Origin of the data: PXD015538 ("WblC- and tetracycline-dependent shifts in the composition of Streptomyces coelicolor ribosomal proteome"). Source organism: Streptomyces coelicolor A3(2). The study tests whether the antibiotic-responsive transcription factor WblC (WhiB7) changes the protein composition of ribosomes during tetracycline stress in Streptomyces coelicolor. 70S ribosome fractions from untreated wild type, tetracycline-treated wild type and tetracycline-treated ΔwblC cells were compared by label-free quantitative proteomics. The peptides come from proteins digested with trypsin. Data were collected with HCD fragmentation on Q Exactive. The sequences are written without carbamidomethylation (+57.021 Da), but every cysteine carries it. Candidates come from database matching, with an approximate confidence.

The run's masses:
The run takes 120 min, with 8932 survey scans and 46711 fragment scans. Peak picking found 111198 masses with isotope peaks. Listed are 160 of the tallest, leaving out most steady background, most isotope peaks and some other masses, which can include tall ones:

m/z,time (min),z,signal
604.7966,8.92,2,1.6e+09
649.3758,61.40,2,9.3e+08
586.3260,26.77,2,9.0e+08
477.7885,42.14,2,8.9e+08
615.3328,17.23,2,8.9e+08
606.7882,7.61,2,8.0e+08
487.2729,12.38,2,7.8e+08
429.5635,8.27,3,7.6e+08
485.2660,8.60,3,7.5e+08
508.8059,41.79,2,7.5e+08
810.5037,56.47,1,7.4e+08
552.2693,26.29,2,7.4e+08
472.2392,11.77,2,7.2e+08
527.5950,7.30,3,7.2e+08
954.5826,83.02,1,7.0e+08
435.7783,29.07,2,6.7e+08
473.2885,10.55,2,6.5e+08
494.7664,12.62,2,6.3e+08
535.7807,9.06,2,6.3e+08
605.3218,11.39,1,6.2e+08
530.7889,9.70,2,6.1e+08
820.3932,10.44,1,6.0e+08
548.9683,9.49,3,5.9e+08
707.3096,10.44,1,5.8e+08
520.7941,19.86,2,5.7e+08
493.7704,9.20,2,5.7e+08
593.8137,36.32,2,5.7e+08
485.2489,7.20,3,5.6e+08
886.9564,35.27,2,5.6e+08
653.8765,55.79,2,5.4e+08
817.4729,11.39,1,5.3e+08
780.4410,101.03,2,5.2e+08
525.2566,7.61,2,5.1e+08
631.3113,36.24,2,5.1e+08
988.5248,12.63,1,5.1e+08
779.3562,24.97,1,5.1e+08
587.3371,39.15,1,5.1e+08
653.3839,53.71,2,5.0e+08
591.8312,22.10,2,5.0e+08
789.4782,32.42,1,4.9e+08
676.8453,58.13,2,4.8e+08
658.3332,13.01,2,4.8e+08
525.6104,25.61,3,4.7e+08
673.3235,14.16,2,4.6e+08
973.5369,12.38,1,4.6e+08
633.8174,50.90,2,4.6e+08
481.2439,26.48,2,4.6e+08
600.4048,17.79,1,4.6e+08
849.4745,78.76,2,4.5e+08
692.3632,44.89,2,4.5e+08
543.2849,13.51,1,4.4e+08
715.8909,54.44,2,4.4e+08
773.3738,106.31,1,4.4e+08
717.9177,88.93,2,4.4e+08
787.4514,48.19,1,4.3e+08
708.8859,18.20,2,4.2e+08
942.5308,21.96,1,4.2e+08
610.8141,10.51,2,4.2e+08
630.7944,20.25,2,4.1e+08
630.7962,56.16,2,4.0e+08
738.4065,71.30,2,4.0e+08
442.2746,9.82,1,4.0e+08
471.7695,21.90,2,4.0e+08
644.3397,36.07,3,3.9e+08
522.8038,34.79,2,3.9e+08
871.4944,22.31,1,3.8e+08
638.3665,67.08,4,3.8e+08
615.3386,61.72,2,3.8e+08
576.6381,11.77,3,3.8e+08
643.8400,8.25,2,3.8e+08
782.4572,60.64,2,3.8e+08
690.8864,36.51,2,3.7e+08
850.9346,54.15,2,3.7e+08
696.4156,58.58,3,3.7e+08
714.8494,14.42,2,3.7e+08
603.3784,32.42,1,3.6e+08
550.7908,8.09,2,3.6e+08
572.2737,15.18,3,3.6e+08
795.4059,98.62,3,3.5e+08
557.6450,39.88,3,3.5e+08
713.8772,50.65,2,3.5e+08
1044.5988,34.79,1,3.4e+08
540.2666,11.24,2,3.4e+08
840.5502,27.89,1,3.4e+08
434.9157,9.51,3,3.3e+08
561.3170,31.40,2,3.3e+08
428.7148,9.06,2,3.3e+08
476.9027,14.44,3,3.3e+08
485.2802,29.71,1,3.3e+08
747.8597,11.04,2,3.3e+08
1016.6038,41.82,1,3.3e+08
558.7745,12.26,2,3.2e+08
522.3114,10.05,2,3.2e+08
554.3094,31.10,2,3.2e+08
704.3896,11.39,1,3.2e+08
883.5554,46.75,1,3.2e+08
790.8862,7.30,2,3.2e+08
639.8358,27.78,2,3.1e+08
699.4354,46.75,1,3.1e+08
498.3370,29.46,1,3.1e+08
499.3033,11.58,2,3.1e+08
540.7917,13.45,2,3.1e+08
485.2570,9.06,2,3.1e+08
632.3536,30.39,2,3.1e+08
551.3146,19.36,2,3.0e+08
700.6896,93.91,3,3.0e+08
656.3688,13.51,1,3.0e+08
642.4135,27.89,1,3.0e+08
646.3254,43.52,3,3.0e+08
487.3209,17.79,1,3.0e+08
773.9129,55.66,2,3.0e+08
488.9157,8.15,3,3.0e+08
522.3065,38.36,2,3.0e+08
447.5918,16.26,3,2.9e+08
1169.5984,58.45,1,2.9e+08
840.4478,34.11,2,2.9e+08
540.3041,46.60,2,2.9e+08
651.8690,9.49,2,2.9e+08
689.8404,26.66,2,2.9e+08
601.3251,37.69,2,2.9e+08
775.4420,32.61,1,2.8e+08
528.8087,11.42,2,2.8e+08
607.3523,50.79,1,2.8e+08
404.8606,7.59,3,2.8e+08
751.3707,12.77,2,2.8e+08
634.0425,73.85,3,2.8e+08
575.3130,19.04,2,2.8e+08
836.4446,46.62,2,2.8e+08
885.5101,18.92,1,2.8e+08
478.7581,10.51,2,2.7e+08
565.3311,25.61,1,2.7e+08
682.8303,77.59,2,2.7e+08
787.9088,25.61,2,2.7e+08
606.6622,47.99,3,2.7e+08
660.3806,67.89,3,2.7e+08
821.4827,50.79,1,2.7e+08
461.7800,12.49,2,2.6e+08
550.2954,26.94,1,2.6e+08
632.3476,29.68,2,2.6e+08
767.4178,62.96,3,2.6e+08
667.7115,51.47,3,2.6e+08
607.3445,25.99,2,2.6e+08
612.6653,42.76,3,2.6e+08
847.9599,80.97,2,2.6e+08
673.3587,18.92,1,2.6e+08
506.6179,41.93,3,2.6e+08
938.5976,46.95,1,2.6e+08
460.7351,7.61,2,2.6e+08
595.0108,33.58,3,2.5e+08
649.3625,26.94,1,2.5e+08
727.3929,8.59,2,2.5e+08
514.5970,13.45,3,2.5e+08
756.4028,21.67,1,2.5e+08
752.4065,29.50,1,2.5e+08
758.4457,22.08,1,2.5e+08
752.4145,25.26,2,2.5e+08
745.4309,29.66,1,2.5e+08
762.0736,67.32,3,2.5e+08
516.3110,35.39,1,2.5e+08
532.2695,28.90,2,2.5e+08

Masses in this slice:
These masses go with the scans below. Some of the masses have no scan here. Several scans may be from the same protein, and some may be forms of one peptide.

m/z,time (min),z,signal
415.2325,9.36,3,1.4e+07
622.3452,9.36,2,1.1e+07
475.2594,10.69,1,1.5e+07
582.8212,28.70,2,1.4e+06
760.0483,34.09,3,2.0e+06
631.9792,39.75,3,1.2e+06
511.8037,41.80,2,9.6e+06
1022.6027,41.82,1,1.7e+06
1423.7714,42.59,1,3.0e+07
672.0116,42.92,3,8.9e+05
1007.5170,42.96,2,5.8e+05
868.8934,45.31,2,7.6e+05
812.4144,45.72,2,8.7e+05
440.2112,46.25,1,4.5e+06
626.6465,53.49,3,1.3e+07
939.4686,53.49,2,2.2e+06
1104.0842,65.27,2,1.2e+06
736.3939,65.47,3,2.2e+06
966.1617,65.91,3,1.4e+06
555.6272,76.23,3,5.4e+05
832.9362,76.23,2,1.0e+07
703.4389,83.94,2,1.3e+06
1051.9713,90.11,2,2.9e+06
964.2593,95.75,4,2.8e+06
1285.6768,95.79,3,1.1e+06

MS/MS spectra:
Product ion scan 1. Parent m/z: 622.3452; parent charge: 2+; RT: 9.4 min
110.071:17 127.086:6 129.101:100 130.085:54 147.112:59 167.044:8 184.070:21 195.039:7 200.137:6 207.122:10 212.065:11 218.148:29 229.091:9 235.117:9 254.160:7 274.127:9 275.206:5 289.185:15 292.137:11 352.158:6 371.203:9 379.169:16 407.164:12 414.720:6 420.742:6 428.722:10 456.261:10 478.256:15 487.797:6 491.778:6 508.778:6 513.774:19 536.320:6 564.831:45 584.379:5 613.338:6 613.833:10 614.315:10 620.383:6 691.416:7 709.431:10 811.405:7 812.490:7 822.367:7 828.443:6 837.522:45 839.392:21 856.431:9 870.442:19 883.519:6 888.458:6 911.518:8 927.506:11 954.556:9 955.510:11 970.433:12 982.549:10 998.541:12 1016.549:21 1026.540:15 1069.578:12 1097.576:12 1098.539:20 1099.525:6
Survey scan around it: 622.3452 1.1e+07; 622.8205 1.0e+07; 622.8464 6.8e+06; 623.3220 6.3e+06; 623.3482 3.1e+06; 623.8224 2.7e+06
Marked peaks:
147.112  y1 +K
218.148  y2 +A
289.185  y3 +A
837.522  y8
487.797  y9 2+ +H
536.320  y10 2+ +P
564.831  y11 2+ +G
407.164  b4
856.431  b8
428.722  b8 2+
955.510  b9 +V
478.256  b9 2+
1026.540  b10 +A
513.774  b10 2+
1097.576  b11 +A
129.101  y1-H2O
130.085  y1-NH3
200.137  y2-H2O
379.169  a4
828.443  a8
927.506  a9
998.541  a10
1069.578  a11
613.338  p-H2O 2+
613.833  p-NH3 2+
207.122  int. PH-CO
235.117  int. PH
254.160  int. PR
292.137  int. GPH
620.383  int. PRPVVA
110.071  H immonium
Possible identities:
* DGPHPRPVVAAK, probability 99%

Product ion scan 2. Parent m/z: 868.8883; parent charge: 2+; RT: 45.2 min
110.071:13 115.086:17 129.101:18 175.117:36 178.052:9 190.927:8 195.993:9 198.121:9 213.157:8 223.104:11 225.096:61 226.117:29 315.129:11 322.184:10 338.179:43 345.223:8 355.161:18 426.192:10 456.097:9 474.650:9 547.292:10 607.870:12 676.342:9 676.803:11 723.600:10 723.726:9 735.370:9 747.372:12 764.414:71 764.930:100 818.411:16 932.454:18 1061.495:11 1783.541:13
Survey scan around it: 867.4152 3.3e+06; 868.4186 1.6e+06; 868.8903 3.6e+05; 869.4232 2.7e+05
Marked peaks:
175.117  y1 +R
345.223  y3 +VA
547.292  y5 +MA
676.342  y6 +E
747.372  y7 +A
818.411  y8 +A
932.454  y9 +N
1061.495  y10 +E
223.104  a2
Possible identities:
* SYPQEAENAAEMAVAR, probability 90%

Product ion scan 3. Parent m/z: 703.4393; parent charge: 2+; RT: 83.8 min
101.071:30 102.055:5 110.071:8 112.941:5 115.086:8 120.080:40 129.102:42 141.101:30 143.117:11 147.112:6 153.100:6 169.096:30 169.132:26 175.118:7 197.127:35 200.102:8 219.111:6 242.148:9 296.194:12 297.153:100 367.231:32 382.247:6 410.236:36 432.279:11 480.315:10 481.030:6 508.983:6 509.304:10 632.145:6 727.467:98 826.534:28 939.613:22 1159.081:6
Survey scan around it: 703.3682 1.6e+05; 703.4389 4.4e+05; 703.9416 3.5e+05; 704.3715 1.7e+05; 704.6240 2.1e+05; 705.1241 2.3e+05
Marked peaks:
147.112  y1 +K
432.279  y4 +ALT
727.467  y7 +PVV
826.534  y8 +V
939.613  y9 +L
129.102  y1-H2O
153.100  b2-H2O
143.117  a2
296.194  int. VPV
297.153  int. PAQ
367.231  int. PVVA
410.236  int. IPAQ
480.315  int. PVVAL
509.304  int. PAQLV
101.071  Q immonium
Possible identities:
* GIPAQLVPVVALTK, probability 90%

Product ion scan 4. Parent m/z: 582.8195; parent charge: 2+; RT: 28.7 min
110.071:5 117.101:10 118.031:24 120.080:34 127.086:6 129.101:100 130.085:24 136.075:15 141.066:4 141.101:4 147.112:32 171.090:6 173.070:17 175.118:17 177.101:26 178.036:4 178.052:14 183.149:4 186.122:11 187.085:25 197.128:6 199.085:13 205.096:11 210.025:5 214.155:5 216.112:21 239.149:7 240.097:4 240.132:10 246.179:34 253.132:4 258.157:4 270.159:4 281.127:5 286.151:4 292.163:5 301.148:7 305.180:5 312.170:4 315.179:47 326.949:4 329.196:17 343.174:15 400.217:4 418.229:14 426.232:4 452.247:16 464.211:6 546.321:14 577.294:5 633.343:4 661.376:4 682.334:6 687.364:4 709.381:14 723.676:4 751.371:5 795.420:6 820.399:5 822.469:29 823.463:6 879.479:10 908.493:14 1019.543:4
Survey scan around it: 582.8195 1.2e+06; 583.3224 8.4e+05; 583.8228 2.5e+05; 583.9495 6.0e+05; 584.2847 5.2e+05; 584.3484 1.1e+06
Marked peaks: no ion series assigned
Possible identities: no reliable match

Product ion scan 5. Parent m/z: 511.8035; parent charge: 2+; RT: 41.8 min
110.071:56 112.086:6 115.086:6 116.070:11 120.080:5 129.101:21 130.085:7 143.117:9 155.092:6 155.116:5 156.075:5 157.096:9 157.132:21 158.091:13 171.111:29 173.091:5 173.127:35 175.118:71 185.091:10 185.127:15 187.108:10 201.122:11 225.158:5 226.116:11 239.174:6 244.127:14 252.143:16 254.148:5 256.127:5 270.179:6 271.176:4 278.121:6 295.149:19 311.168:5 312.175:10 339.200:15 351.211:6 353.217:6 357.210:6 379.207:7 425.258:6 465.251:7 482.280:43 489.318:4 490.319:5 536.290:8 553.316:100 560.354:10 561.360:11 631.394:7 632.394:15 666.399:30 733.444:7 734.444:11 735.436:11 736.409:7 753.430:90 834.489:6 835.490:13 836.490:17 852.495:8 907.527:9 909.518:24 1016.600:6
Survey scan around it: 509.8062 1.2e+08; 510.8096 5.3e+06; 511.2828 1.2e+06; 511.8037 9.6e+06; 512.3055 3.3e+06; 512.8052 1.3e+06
Marked peaks:
175.118  y1 +R
312.175  y2 +H
425.258  y3 +L
482.280  y4 +G
553.316  y5 +A
666.399  y6 +I
753.430  y7 +S
852.495  y8 +V
909.518  y9 +G
171.111  b2 +LG
270.179  b3 +V
357.210  b4 +S
158.091  y1-NH3
295.149  y2-NH3
465.251  y4-NH3
536.290  y5-NH3
736.409  y7-NH3
834.489  y8-H2O
339.200  b4-H2O
143.117  a2
129.101  int. GV-CO
157.096  int. GV
157.132  int. IA-CO
173.127  int. SI-CO
185.127  int. IA
187.108  int. VS
201.122  int. SI
226.116  int. GVS-H2O
244.127  int. GVS
379.207  int. AGLH
110.071  H immonium
112.086  R-NH3 immonium
Possible identities:
* LGVSIAGLHR, probability 90%

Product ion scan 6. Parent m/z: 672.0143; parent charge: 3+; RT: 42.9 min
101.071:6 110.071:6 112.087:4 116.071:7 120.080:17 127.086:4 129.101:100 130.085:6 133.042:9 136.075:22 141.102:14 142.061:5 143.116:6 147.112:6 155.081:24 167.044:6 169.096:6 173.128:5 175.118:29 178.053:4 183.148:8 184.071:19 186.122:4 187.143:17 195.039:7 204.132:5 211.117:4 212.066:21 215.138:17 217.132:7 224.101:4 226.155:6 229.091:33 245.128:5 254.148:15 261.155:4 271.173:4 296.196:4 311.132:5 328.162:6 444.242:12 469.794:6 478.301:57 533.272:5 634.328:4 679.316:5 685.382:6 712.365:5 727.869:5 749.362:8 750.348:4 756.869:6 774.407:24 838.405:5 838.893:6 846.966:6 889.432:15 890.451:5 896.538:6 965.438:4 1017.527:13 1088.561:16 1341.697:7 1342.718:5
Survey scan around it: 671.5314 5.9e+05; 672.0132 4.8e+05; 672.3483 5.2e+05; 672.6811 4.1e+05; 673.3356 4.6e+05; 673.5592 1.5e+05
Marked peaks:
175.118  y1 +R
774.407  y7
889.432  y8 +D
1017.527  y9 +K
1088.561  y10 +A
1341.697  y13 +PGV
229.091  b2 +NN
328.162  b3 +V
727.869  y14-H2O 2+
212.066  b2-NH3
311.132  b3-NH3
254.148  int. PGV
101.071  Q immonium
112.087  R-NH3 immonium
Possible identities:
* NNVTLMPGVAKDGSVQVER, probability 90%

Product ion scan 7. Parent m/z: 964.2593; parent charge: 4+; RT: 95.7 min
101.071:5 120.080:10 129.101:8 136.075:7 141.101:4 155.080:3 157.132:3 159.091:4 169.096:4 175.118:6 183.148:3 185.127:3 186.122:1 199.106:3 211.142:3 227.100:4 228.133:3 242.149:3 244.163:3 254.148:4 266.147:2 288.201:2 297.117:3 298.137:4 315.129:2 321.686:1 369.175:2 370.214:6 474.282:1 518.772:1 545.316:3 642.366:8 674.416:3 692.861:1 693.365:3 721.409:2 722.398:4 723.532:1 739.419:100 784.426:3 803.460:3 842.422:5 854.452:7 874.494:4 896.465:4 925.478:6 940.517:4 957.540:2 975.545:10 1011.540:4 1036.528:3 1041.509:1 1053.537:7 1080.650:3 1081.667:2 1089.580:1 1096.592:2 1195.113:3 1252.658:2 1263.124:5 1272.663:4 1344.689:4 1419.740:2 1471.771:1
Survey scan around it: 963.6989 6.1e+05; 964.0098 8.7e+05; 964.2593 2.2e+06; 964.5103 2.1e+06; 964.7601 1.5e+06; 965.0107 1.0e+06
Marked peaks:
175.118  y1 +R
288.201  y2 +L
474.282  y3 +W
545.316  y4 +A
642.366  y5 +P
321.686  y5 2+
739.419  y6 +P
370.214  y6 2+
854.452  y7 +D
925.478  y8 +A
1053.537  y9 +Q
1011.540  y18 2+
1089.580  y20 2+ +GV
674.416  b6
803.460  b7 +E
874.494  b8 +A
975.545  b9 +T
1272.663  b12 +PAE
1419.740  b13 +F
1195.113  b22 2+
1344.689  b25 2+ +LN[Deamidated]A
722.398  y6-NH3
141.101  b3-H2O 2+
957.540  b9-H2O
157.132  int. AL-CO
169.096  int. PA
185.127  int. AL
199.106  int. TP
242.149  int. LQ
266.147  int. PPA
297.117  int. QEG-H2O
298.137  int. PAE
315.129  int. QEG
101.071  Q immonium
120.080  F immonium
136.075  Y immonium
159.091  W immonium
Possible identities:
* KLGVYLEATPAEFQEGVVTRAELN[Deamidated]ALQADPPAWLR, probability 80%
* KLGVYLEATPAEFQEGVVTRAELNALQADPPAWLR picked at isotope +1, probability 5%

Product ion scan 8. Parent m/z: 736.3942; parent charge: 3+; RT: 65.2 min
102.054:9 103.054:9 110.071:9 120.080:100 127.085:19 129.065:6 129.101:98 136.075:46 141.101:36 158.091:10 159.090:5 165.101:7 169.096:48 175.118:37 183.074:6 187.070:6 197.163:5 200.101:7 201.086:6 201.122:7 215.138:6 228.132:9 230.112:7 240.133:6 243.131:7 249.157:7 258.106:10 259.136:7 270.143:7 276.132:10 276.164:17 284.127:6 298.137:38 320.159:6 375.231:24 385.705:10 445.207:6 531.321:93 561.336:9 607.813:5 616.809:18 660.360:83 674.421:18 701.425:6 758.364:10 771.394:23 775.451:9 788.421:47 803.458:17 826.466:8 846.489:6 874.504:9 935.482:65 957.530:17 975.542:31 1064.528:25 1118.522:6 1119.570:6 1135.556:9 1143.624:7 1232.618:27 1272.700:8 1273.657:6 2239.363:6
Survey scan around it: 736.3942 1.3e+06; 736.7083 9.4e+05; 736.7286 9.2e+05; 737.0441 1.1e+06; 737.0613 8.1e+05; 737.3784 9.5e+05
Marked peaks:
175.118  y1 +R
276.164  y2 +T
375.231  y3 +V
531.321  y5 +GV
660.360  y6 +E
788.421  y7 +Q
935.482  y8 +F
1064.528  y9 +E
1135.556  y10 +A
1232.618  y11 +P
616.809  y11 2+
561.336  b5
674.421  b6 +L
803.458  b7 +E
874.504  b8 +A
975.542  b9 +T
1143.624  b11 +PA
158.091  y1-NH3
259.136  y2-NH3
771.394  y7-NH3
385.705  y7-H2O 2+
607.813  y11-H2O 2+
758.364  y14-H2O 2+
141.101  b3-H2O 2+
957.530  b9-H2O
169.096  int. PA
183.074  int. EA-H2O
187.070  int. EG
201.086  int. EA
201.122  int. VT
215.138  int. LE-CO
230.112  int. QE-CO
243.131  int. LE
258.106  int. QE
270.143  int. ATP
276.132  int. FQ
298.137  int. PAE
320.159  int. GVY
445.207  int. PAEF
102.054  E immonium
120.080  F immonium
136.075  Y immonium
Possible identities:
* KLGVYLEATPAEFQEGVVTR, probability 99%

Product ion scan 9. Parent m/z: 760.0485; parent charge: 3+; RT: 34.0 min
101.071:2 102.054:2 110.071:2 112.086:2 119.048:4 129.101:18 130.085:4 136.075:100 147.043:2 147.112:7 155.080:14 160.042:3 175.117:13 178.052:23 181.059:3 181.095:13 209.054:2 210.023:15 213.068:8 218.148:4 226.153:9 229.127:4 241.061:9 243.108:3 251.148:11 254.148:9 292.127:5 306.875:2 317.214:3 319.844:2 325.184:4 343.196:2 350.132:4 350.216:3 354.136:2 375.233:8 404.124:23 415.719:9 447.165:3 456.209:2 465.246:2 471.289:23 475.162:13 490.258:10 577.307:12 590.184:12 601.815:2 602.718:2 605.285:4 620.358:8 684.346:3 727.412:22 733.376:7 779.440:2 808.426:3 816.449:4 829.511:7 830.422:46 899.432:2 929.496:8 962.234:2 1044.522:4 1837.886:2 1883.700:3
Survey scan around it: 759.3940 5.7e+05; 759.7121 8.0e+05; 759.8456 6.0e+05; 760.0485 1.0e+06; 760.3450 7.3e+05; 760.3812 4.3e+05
Marked peaks:
147.112  y1 +K
218.148  y2 +A
317.214  y3 +V
471.289  y5 +PG
808.426  y16 2+
292.127  b2 +YQ
129.101  y1-H2O
130.085  y1-NH3
254.148  int. PGV
325.184  int. PGVA
101.071  Q immonium
112.086  R-NH3 immonium
136.075  Y immonium
Possible identities:
* YQQNQGTTGRNNVTLMPGVAK picked at isotope +1, probability 90%

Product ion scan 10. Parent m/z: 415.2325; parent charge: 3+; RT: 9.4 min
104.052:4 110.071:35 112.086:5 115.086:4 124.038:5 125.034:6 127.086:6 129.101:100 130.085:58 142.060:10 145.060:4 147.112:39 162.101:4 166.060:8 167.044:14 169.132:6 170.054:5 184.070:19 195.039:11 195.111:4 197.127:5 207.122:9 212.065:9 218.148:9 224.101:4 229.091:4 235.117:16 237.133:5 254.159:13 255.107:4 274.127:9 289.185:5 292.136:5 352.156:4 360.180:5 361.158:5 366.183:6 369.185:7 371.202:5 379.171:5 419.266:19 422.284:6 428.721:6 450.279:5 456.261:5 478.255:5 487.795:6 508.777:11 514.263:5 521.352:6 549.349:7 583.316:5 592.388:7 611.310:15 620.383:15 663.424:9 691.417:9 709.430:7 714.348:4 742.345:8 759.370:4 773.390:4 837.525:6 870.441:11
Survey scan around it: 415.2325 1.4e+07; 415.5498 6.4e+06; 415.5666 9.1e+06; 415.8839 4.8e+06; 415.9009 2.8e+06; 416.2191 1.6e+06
Same neutral mass as scan 1, in a different charge state and at about the same time. Recurring here: scan 1's b8 2+, b9 2+, y1, y2, y3, y8 and y9 2+.
Marked peaks:
147.112  y1 +K
218.148  y2 +A
289.185  y3 +A
837.525  y8
419.266  y8 2+
487.795  y9 2+ +H
428.721  b8 2+
478.255  b9 2+ +V
129.101  y1-H2O
130.085  y1-NH3
145.060  a2
292.136  int. GPH
450.279  int. PRPV
549.349  int. PRPVV
620.383  int. PRPVVA
110.071  H immonium
112.086  R-NH3 immonium
Possible identities:
* DGPHPRPVVAAK, probability 99%

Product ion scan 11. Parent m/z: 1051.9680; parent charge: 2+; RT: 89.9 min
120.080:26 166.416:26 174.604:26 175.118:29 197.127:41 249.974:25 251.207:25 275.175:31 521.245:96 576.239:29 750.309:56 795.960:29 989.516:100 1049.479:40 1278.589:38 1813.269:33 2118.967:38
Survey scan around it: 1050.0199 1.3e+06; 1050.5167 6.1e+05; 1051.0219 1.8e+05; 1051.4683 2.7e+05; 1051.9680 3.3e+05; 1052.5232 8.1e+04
Marked peaks:
175.118  y1 +R
521.245  y5
750.309  y7 +ND
1049.479  y9 +WI
1278.589  y11 +TQ
120.080  F immonium
Possible identities:
* GMSQSSVFTQWINDSMAGR picked at isotope +1, probability 90%

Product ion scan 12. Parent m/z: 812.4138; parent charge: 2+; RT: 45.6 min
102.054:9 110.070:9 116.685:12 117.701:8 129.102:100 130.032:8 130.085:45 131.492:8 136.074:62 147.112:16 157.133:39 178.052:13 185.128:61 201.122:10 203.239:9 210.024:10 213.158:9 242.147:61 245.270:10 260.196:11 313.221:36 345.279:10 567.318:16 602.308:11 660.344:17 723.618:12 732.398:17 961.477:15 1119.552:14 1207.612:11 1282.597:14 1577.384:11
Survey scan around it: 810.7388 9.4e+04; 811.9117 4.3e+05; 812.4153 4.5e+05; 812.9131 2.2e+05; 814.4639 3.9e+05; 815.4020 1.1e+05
Marked peaks:
147.112  y1 +K
260.196  y2 +I
732.398  y8
961.477  y10 +ND
1119.552  y12 +SA
1282.597  y13 +Y
185.128  b2 +IA
242.147  b3 +G
129.102  y1-H2O
130.085  y1-NH3
157.133  a2
213.158  int. VI
136.074  Y immonium
Possible identities:
* IAGVYSANDGMAGGVIK picked at isotope +1, probability 99%

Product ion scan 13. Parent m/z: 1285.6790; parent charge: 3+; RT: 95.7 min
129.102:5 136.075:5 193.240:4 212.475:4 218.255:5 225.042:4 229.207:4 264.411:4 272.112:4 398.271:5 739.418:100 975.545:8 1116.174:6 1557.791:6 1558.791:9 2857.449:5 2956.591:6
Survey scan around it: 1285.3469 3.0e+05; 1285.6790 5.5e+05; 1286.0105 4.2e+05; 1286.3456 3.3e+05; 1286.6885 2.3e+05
Marked peaks:
739.418  y6
398.271  b4
975.545  b9
1557.791  b29 2+
136.075  Y immonium
Possible identities:
* KLGVYLEATPAEFQEGVVTRAELNALQADPPAWLR picked at isotope +2, probability 60%

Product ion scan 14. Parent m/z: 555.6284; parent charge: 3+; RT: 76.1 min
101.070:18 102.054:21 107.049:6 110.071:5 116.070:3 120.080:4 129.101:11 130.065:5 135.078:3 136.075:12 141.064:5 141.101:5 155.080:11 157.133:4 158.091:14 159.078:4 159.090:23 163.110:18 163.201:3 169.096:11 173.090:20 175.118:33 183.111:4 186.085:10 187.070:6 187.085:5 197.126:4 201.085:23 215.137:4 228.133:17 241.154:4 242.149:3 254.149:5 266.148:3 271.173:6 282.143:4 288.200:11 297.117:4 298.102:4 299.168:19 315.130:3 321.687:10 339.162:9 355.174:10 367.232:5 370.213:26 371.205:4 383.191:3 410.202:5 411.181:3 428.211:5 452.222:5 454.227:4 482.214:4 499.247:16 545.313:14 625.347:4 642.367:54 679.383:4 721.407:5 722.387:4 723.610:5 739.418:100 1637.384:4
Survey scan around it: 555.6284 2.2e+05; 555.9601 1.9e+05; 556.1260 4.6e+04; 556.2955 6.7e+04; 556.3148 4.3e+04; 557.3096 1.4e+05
Marked peaks:
175.118  y1 +R
288.200  y2 +L
545.313  y4 +AW
642.367  y5 +P
321.687  y5 2+
739.418  y6 +P
370.213  y6 2+
201.085  b2 +AE
428.211  b4 +LN
499.247  b5 +A
158.091  y1-NH3
271.173  y2-NH3
410.202  b4-H2O
411.181  b4-NH3
173.090  a2
141.101  int. PA-CO
169.096  int. PA
186.085  int. NA
187.070  int. AD
228.133  int. LN
242.149  int. LQ
266.148  int. PPA
299.168  int. LNA
355.174  int. PAW
371.205  int. AWL
452.222  int. PPAW
101.070  Q immonium
102.054  E immonium
159.090  W immonium
Possible identities:
* AELNALQADPPAWLR, probability 95%

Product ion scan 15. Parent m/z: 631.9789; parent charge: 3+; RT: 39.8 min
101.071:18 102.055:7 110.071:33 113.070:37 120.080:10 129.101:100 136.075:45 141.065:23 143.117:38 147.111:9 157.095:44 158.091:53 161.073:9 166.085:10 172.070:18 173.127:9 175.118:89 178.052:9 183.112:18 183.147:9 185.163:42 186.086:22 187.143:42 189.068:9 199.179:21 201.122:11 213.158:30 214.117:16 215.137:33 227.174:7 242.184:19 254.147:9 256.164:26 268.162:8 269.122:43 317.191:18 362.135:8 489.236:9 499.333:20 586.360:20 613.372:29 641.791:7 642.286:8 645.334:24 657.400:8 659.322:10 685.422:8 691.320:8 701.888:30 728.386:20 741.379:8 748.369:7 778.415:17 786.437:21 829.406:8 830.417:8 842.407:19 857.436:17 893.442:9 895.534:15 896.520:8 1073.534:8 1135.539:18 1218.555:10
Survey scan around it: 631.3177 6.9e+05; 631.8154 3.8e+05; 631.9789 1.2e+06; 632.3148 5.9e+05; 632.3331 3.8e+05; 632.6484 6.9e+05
Marked peaks:
175.118  y1 +R
499.333  y4 +PVK
613.372  y5 +N
728.386  y6 +D
857.436  y7 +E
1135.539  y9 +DY
641.791  y10 2+ +M[Oxidation]
691.320  y11 2+ +V
186.086  b2 +NA
659.322  y11-CH4SO 2+
269.122  b3-H2O
741.379  b7-H2O
158.091  a2
362.135  int. VM[Oxidation]D
102.055  E immonium
136.075  Y immonium
Possible identities:
* NATIIVM[Oxidation]DYEDNPVKR, probability 99%

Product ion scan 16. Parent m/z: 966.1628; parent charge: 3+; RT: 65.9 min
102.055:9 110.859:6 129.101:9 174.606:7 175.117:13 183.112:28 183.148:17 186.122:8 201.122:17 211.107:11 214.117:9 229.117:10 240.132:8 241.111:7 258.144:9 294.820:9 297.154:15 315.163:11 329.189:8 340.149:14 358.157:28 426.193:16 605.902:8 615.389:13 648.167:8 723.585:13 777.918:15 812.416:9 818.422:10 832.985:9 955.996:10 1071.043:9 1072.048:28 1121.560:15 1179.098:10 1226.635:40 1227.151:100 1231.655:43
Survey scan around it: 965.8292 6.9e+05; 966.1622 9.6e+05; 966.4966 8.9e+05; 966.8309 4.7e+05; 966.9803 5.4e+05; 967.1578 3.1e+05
Marked peaks:
175.117  y1 +R
777.918  y12 2+
1071.043  y17 2+
1121.560  y18 2+ +T
214.117  b3 +GGV
315.163  b4 +T
297.154  b4-H2O
426.193  b5-H2O
818.422  b16-H2O 2+
186.122  a3
240.132  int. GVT-H2O
258.144  int. GVT
102.055  E immonium
Possible identities:
* GGVTEPLTTEQIDALKQERPEWLER picked at isotope +1, probability 90%

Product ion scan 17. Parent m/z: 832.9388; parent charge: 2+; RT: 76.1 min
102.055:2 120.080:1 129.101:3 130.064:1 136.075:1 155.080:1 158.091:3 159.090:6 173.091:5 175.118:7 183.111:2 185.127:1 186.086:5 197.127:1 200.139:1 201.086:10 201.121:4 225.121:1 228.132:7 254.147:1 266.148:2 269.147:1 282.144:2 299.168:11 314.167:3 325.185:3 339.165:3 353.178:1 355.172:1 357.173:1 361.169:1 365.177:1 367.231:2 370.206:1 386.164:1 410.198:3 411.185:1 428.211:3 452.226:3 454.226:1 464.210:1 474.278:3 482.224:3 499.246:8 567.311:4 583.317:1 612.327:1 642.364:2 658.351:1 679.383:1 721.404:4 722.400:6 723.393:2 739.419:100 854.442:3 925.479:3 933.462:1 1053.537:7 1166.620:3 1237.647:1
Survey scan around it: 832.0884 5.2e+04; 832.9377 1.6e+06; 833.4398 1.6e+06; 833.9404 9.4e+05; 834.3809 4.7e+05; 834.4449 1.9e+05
The same neutral mass as scan 14, in a different charge state and at about the same time. Shared peaks include that scan's b2, b4, b5, y1, y5 and y6.
Marked peaks:
175.118  y1 +R
474.278  y3 +WL
642.364  y5 +PA
739.419  y6 +P
854.442  y7 +D
925.479  y8 +A
1053.537  y9 +Q
1166.620  y10 +L
1237.647  y11 +A
201.086  b2 +AE
314.167  b3 +L
428.211  b4 +N
499.246  b5 +A
612.327  b6 +L
158.091  y1-NH3
722.400  y6-NH3
410.198  b4-H2O
411.185  b4-NH3
482.224  b5-NH3
173.091  a2
185.127  int. AL
186.086  int. NA
200.139  int. LN-CO
228.132  int. LN
266.148  int. PPA
299.168  int. LNA
339.165  int. ELN-H2O
355.172  int. PAW
357.173  int. ELN
452.226  int. PPAW
102.055  E immonium
159.090  W immonium
Possible identities:
* AELNALQADPPAWLR, probability 99%

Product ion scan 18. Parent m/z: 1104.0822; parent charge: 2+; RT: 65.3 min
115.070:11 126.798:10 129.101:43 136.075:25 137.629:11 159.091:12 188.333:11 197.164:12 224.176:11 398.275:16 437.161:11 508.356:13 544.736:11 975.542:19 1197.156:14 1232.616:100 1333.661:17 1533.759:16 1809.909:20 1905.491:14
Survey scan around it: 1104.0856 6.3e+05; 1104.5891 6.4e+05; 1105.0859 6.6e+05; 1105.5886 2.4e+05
Marked peaks:
1232.616  y11
1333.661  y12 +T
1533.759  y14 +EA
1809.909  y16 +YL
398.275  b4
975.542  b9
224.176  b2-H2O
136.075  Y immonium
Possible identities:
* KLGVYLEATPAEFQEGVVTR, probability 60%

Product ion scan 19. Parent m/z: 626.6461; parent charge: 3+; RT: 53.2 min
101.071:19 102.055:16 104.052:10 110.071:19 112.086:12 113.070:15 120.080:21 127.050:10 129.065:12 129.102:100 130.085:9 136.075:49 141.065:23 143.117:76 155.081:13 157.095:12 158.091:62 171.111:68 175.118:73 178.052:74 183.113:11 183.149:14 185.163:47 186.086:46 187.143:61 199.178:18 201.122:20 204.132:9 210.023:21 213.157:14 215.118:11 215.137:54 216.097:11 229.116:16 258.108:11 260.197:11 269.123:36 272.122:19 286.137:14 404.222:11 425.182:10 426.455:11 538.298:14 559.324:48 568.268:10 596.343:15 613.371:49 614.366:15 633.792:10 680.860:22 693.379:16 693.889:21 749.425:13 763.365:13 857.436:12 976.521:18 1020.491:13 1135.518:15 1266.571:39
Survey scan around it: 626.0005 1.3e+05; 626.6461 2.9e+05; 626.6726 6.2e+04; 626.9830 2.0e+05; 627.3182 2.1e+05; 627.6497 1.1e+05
Compared with scan 15, this peptide measures about 16.00 Da lighter. The peaks in common include that scan's b2, y1, y5, y7 and y9. Shifted by that mass, divided by the ion's charge: that scan's y10 2+ to 633.792.
Marked peaks:
175.118  y1 +R
613.371  y5
857.436  y7 +ED
1020.491  y8 +Y
1135.518  y9 +D
568.268  y9 2+
1266.571  y10 +M
633.792  y10 2+
186.086  b2 +NA
596.343  y5-NH3
269.123  b3-H2O
158.091  a2
102.055  E immonium
104.052  M immonium
112.086  R-NH3 immonium
136.075  Y immonium
Possible identities:
* NATIIVMDYEDNPVKR, probability 90%

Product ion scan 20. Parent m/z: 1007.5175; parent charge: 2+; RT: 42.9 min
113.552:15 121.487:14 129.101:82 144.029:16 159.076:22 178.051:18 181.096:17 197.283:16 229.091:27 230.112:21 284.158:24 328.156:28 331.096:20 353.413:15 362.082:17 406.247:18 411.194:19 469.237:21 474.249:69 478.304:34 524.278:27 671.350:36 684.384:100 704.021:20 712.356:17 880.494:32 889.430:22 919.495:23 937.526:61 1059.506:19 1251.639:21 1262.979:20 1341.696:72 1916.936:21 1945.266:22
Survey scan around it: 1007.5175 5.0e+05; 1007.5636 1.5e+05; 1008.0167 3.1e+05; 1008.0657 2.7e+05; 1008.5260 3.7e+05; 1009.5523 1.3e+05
The same neutral mass as scan 6, in a different charge state and at about the same time. The peaks in common include scan 6's b2, b3, y8 and y13.
Marked peaks:
889.430  y8
1341.696  y13
671.350  y13 2+
229.091  b2 +NN
328.156  b3 +V
411.194  b4-H2O
524.278  b5-H2O
Possible identities:
* NNVTLMPGVAKDGSVQVER, probability 60%

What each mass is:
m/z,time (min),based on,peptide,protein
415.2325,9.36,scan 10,DGPHPRPVVAAK,Uncharacterized protein (Q9EX03)
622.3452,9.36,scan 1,DGPHPRPVVAAK,Uncharacterized protein (Q9EX03)
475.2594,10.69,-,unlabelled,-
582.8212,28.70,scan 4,unlabelled,-
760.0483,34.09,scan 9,YQQNQGTTGRNNVTLMPGVAK picked at isotope +1,Phage tail protein (Q9L0N9)
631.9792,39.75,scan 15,NATIIVM[Oxidation]DYEDNPVKR,Phage tail protein (Q9L0N9)
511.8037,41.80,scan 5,LGVSIAGLHR,Uncharacterized protein (Q9EX03)
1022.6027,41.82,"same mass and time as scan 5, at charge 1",LGVSIAGLHR,Uncharacterized protein (Q9EX03)
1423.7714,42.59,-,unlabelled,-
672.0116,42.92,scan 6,NNVTLMPGVAKDGSVQVER,Phage tail protein (Q9L0N9)
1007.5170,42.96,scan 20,NNVTLMPGVAKDGSVQVER (uncertain),"Phage tail protein (Q9L0N9), if the peptide is right"
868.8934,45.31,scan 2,SYPQEAENAAEMAVAR,Secreted solute-binding protein (Q9KYQ3)
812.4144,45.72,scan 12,IAGVYSANDGMAGGVIK picked at isotope +1,Secreted solute-binding protein (Q9KYQ3)
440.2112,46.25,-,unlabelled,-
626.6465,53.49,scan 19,NATIIVMDYEDNPVKR,Phage tail protein (Q9L0N9)
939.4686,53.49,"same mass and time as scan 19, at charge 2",NATIIVMDYEDNPVKR,Phage tail protein (Q9L0N9)
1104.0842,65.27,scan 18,KLGVYLEATPAEFQEGVVTR (uncertain),"Uncharacterized protein (Q9EX03), if the peptide is right"
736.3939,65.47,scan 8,KLGVYLEATPAEFQEGVVTR,Uncharacterized protein (Q9EX03)
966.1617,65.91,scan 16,GGVTEPLTTEQIDALKQERPEWLER picked at isotope +1,Uncharacterized protein (Q9EX03)
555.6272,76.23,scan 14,AELNALQADPPAWLR,Uncharacterized protein (Q9EX03)
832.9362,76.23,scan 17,AELNALQADPPAWLR,Uncharacterized protein (Q9EX03)
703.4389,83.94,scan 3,GIPAQLVPVVALTK,Secreted solute-binding protein (Q9KYQ3)
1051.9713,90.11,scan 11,GMSQSSVFTQWINDSMAGR picked at isotope +1,Phage tail protein (Q9L0N9)
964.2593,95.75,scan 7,KLGVYLEATPAEFQEGVVTRAELN[Deamidated]ALQADPPAWLR (uncertain),Uncharacterized protein (Q9EX03)
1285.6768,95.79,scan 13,KLGVYLEATPAEFQEGVVTRAELNALQADPPAWLR picked at isotope +2 (uncertain),"Uncharacterized protein (Q9EX03), if the peptide is right"

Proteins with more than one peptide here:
- Scans 1, 5, 7, 8, 10, 14, 16 and 17: 6 peptides of Uncharacterized protein (SCO1123, Q9EX03). These scans cover residues 18-52 and 57-103 of its 132 residues. Scans 13 and 18 may belong here too.
- Scans 2, 3 and 12: 3 peptides of Secreted solute-binding protein (SCO3667, Q9KYQ3). These scans cover residues 234-250, 288-303 and 326-339 of its 372 residues.
- Scans 6, 9, 11, 15 and 19: 4 peptides of Phage tail protein (SCO4252, Q9L0N9). These scans cover residues 42-89 and 96-111 of its 149 residues. Scan 20 may belong here too.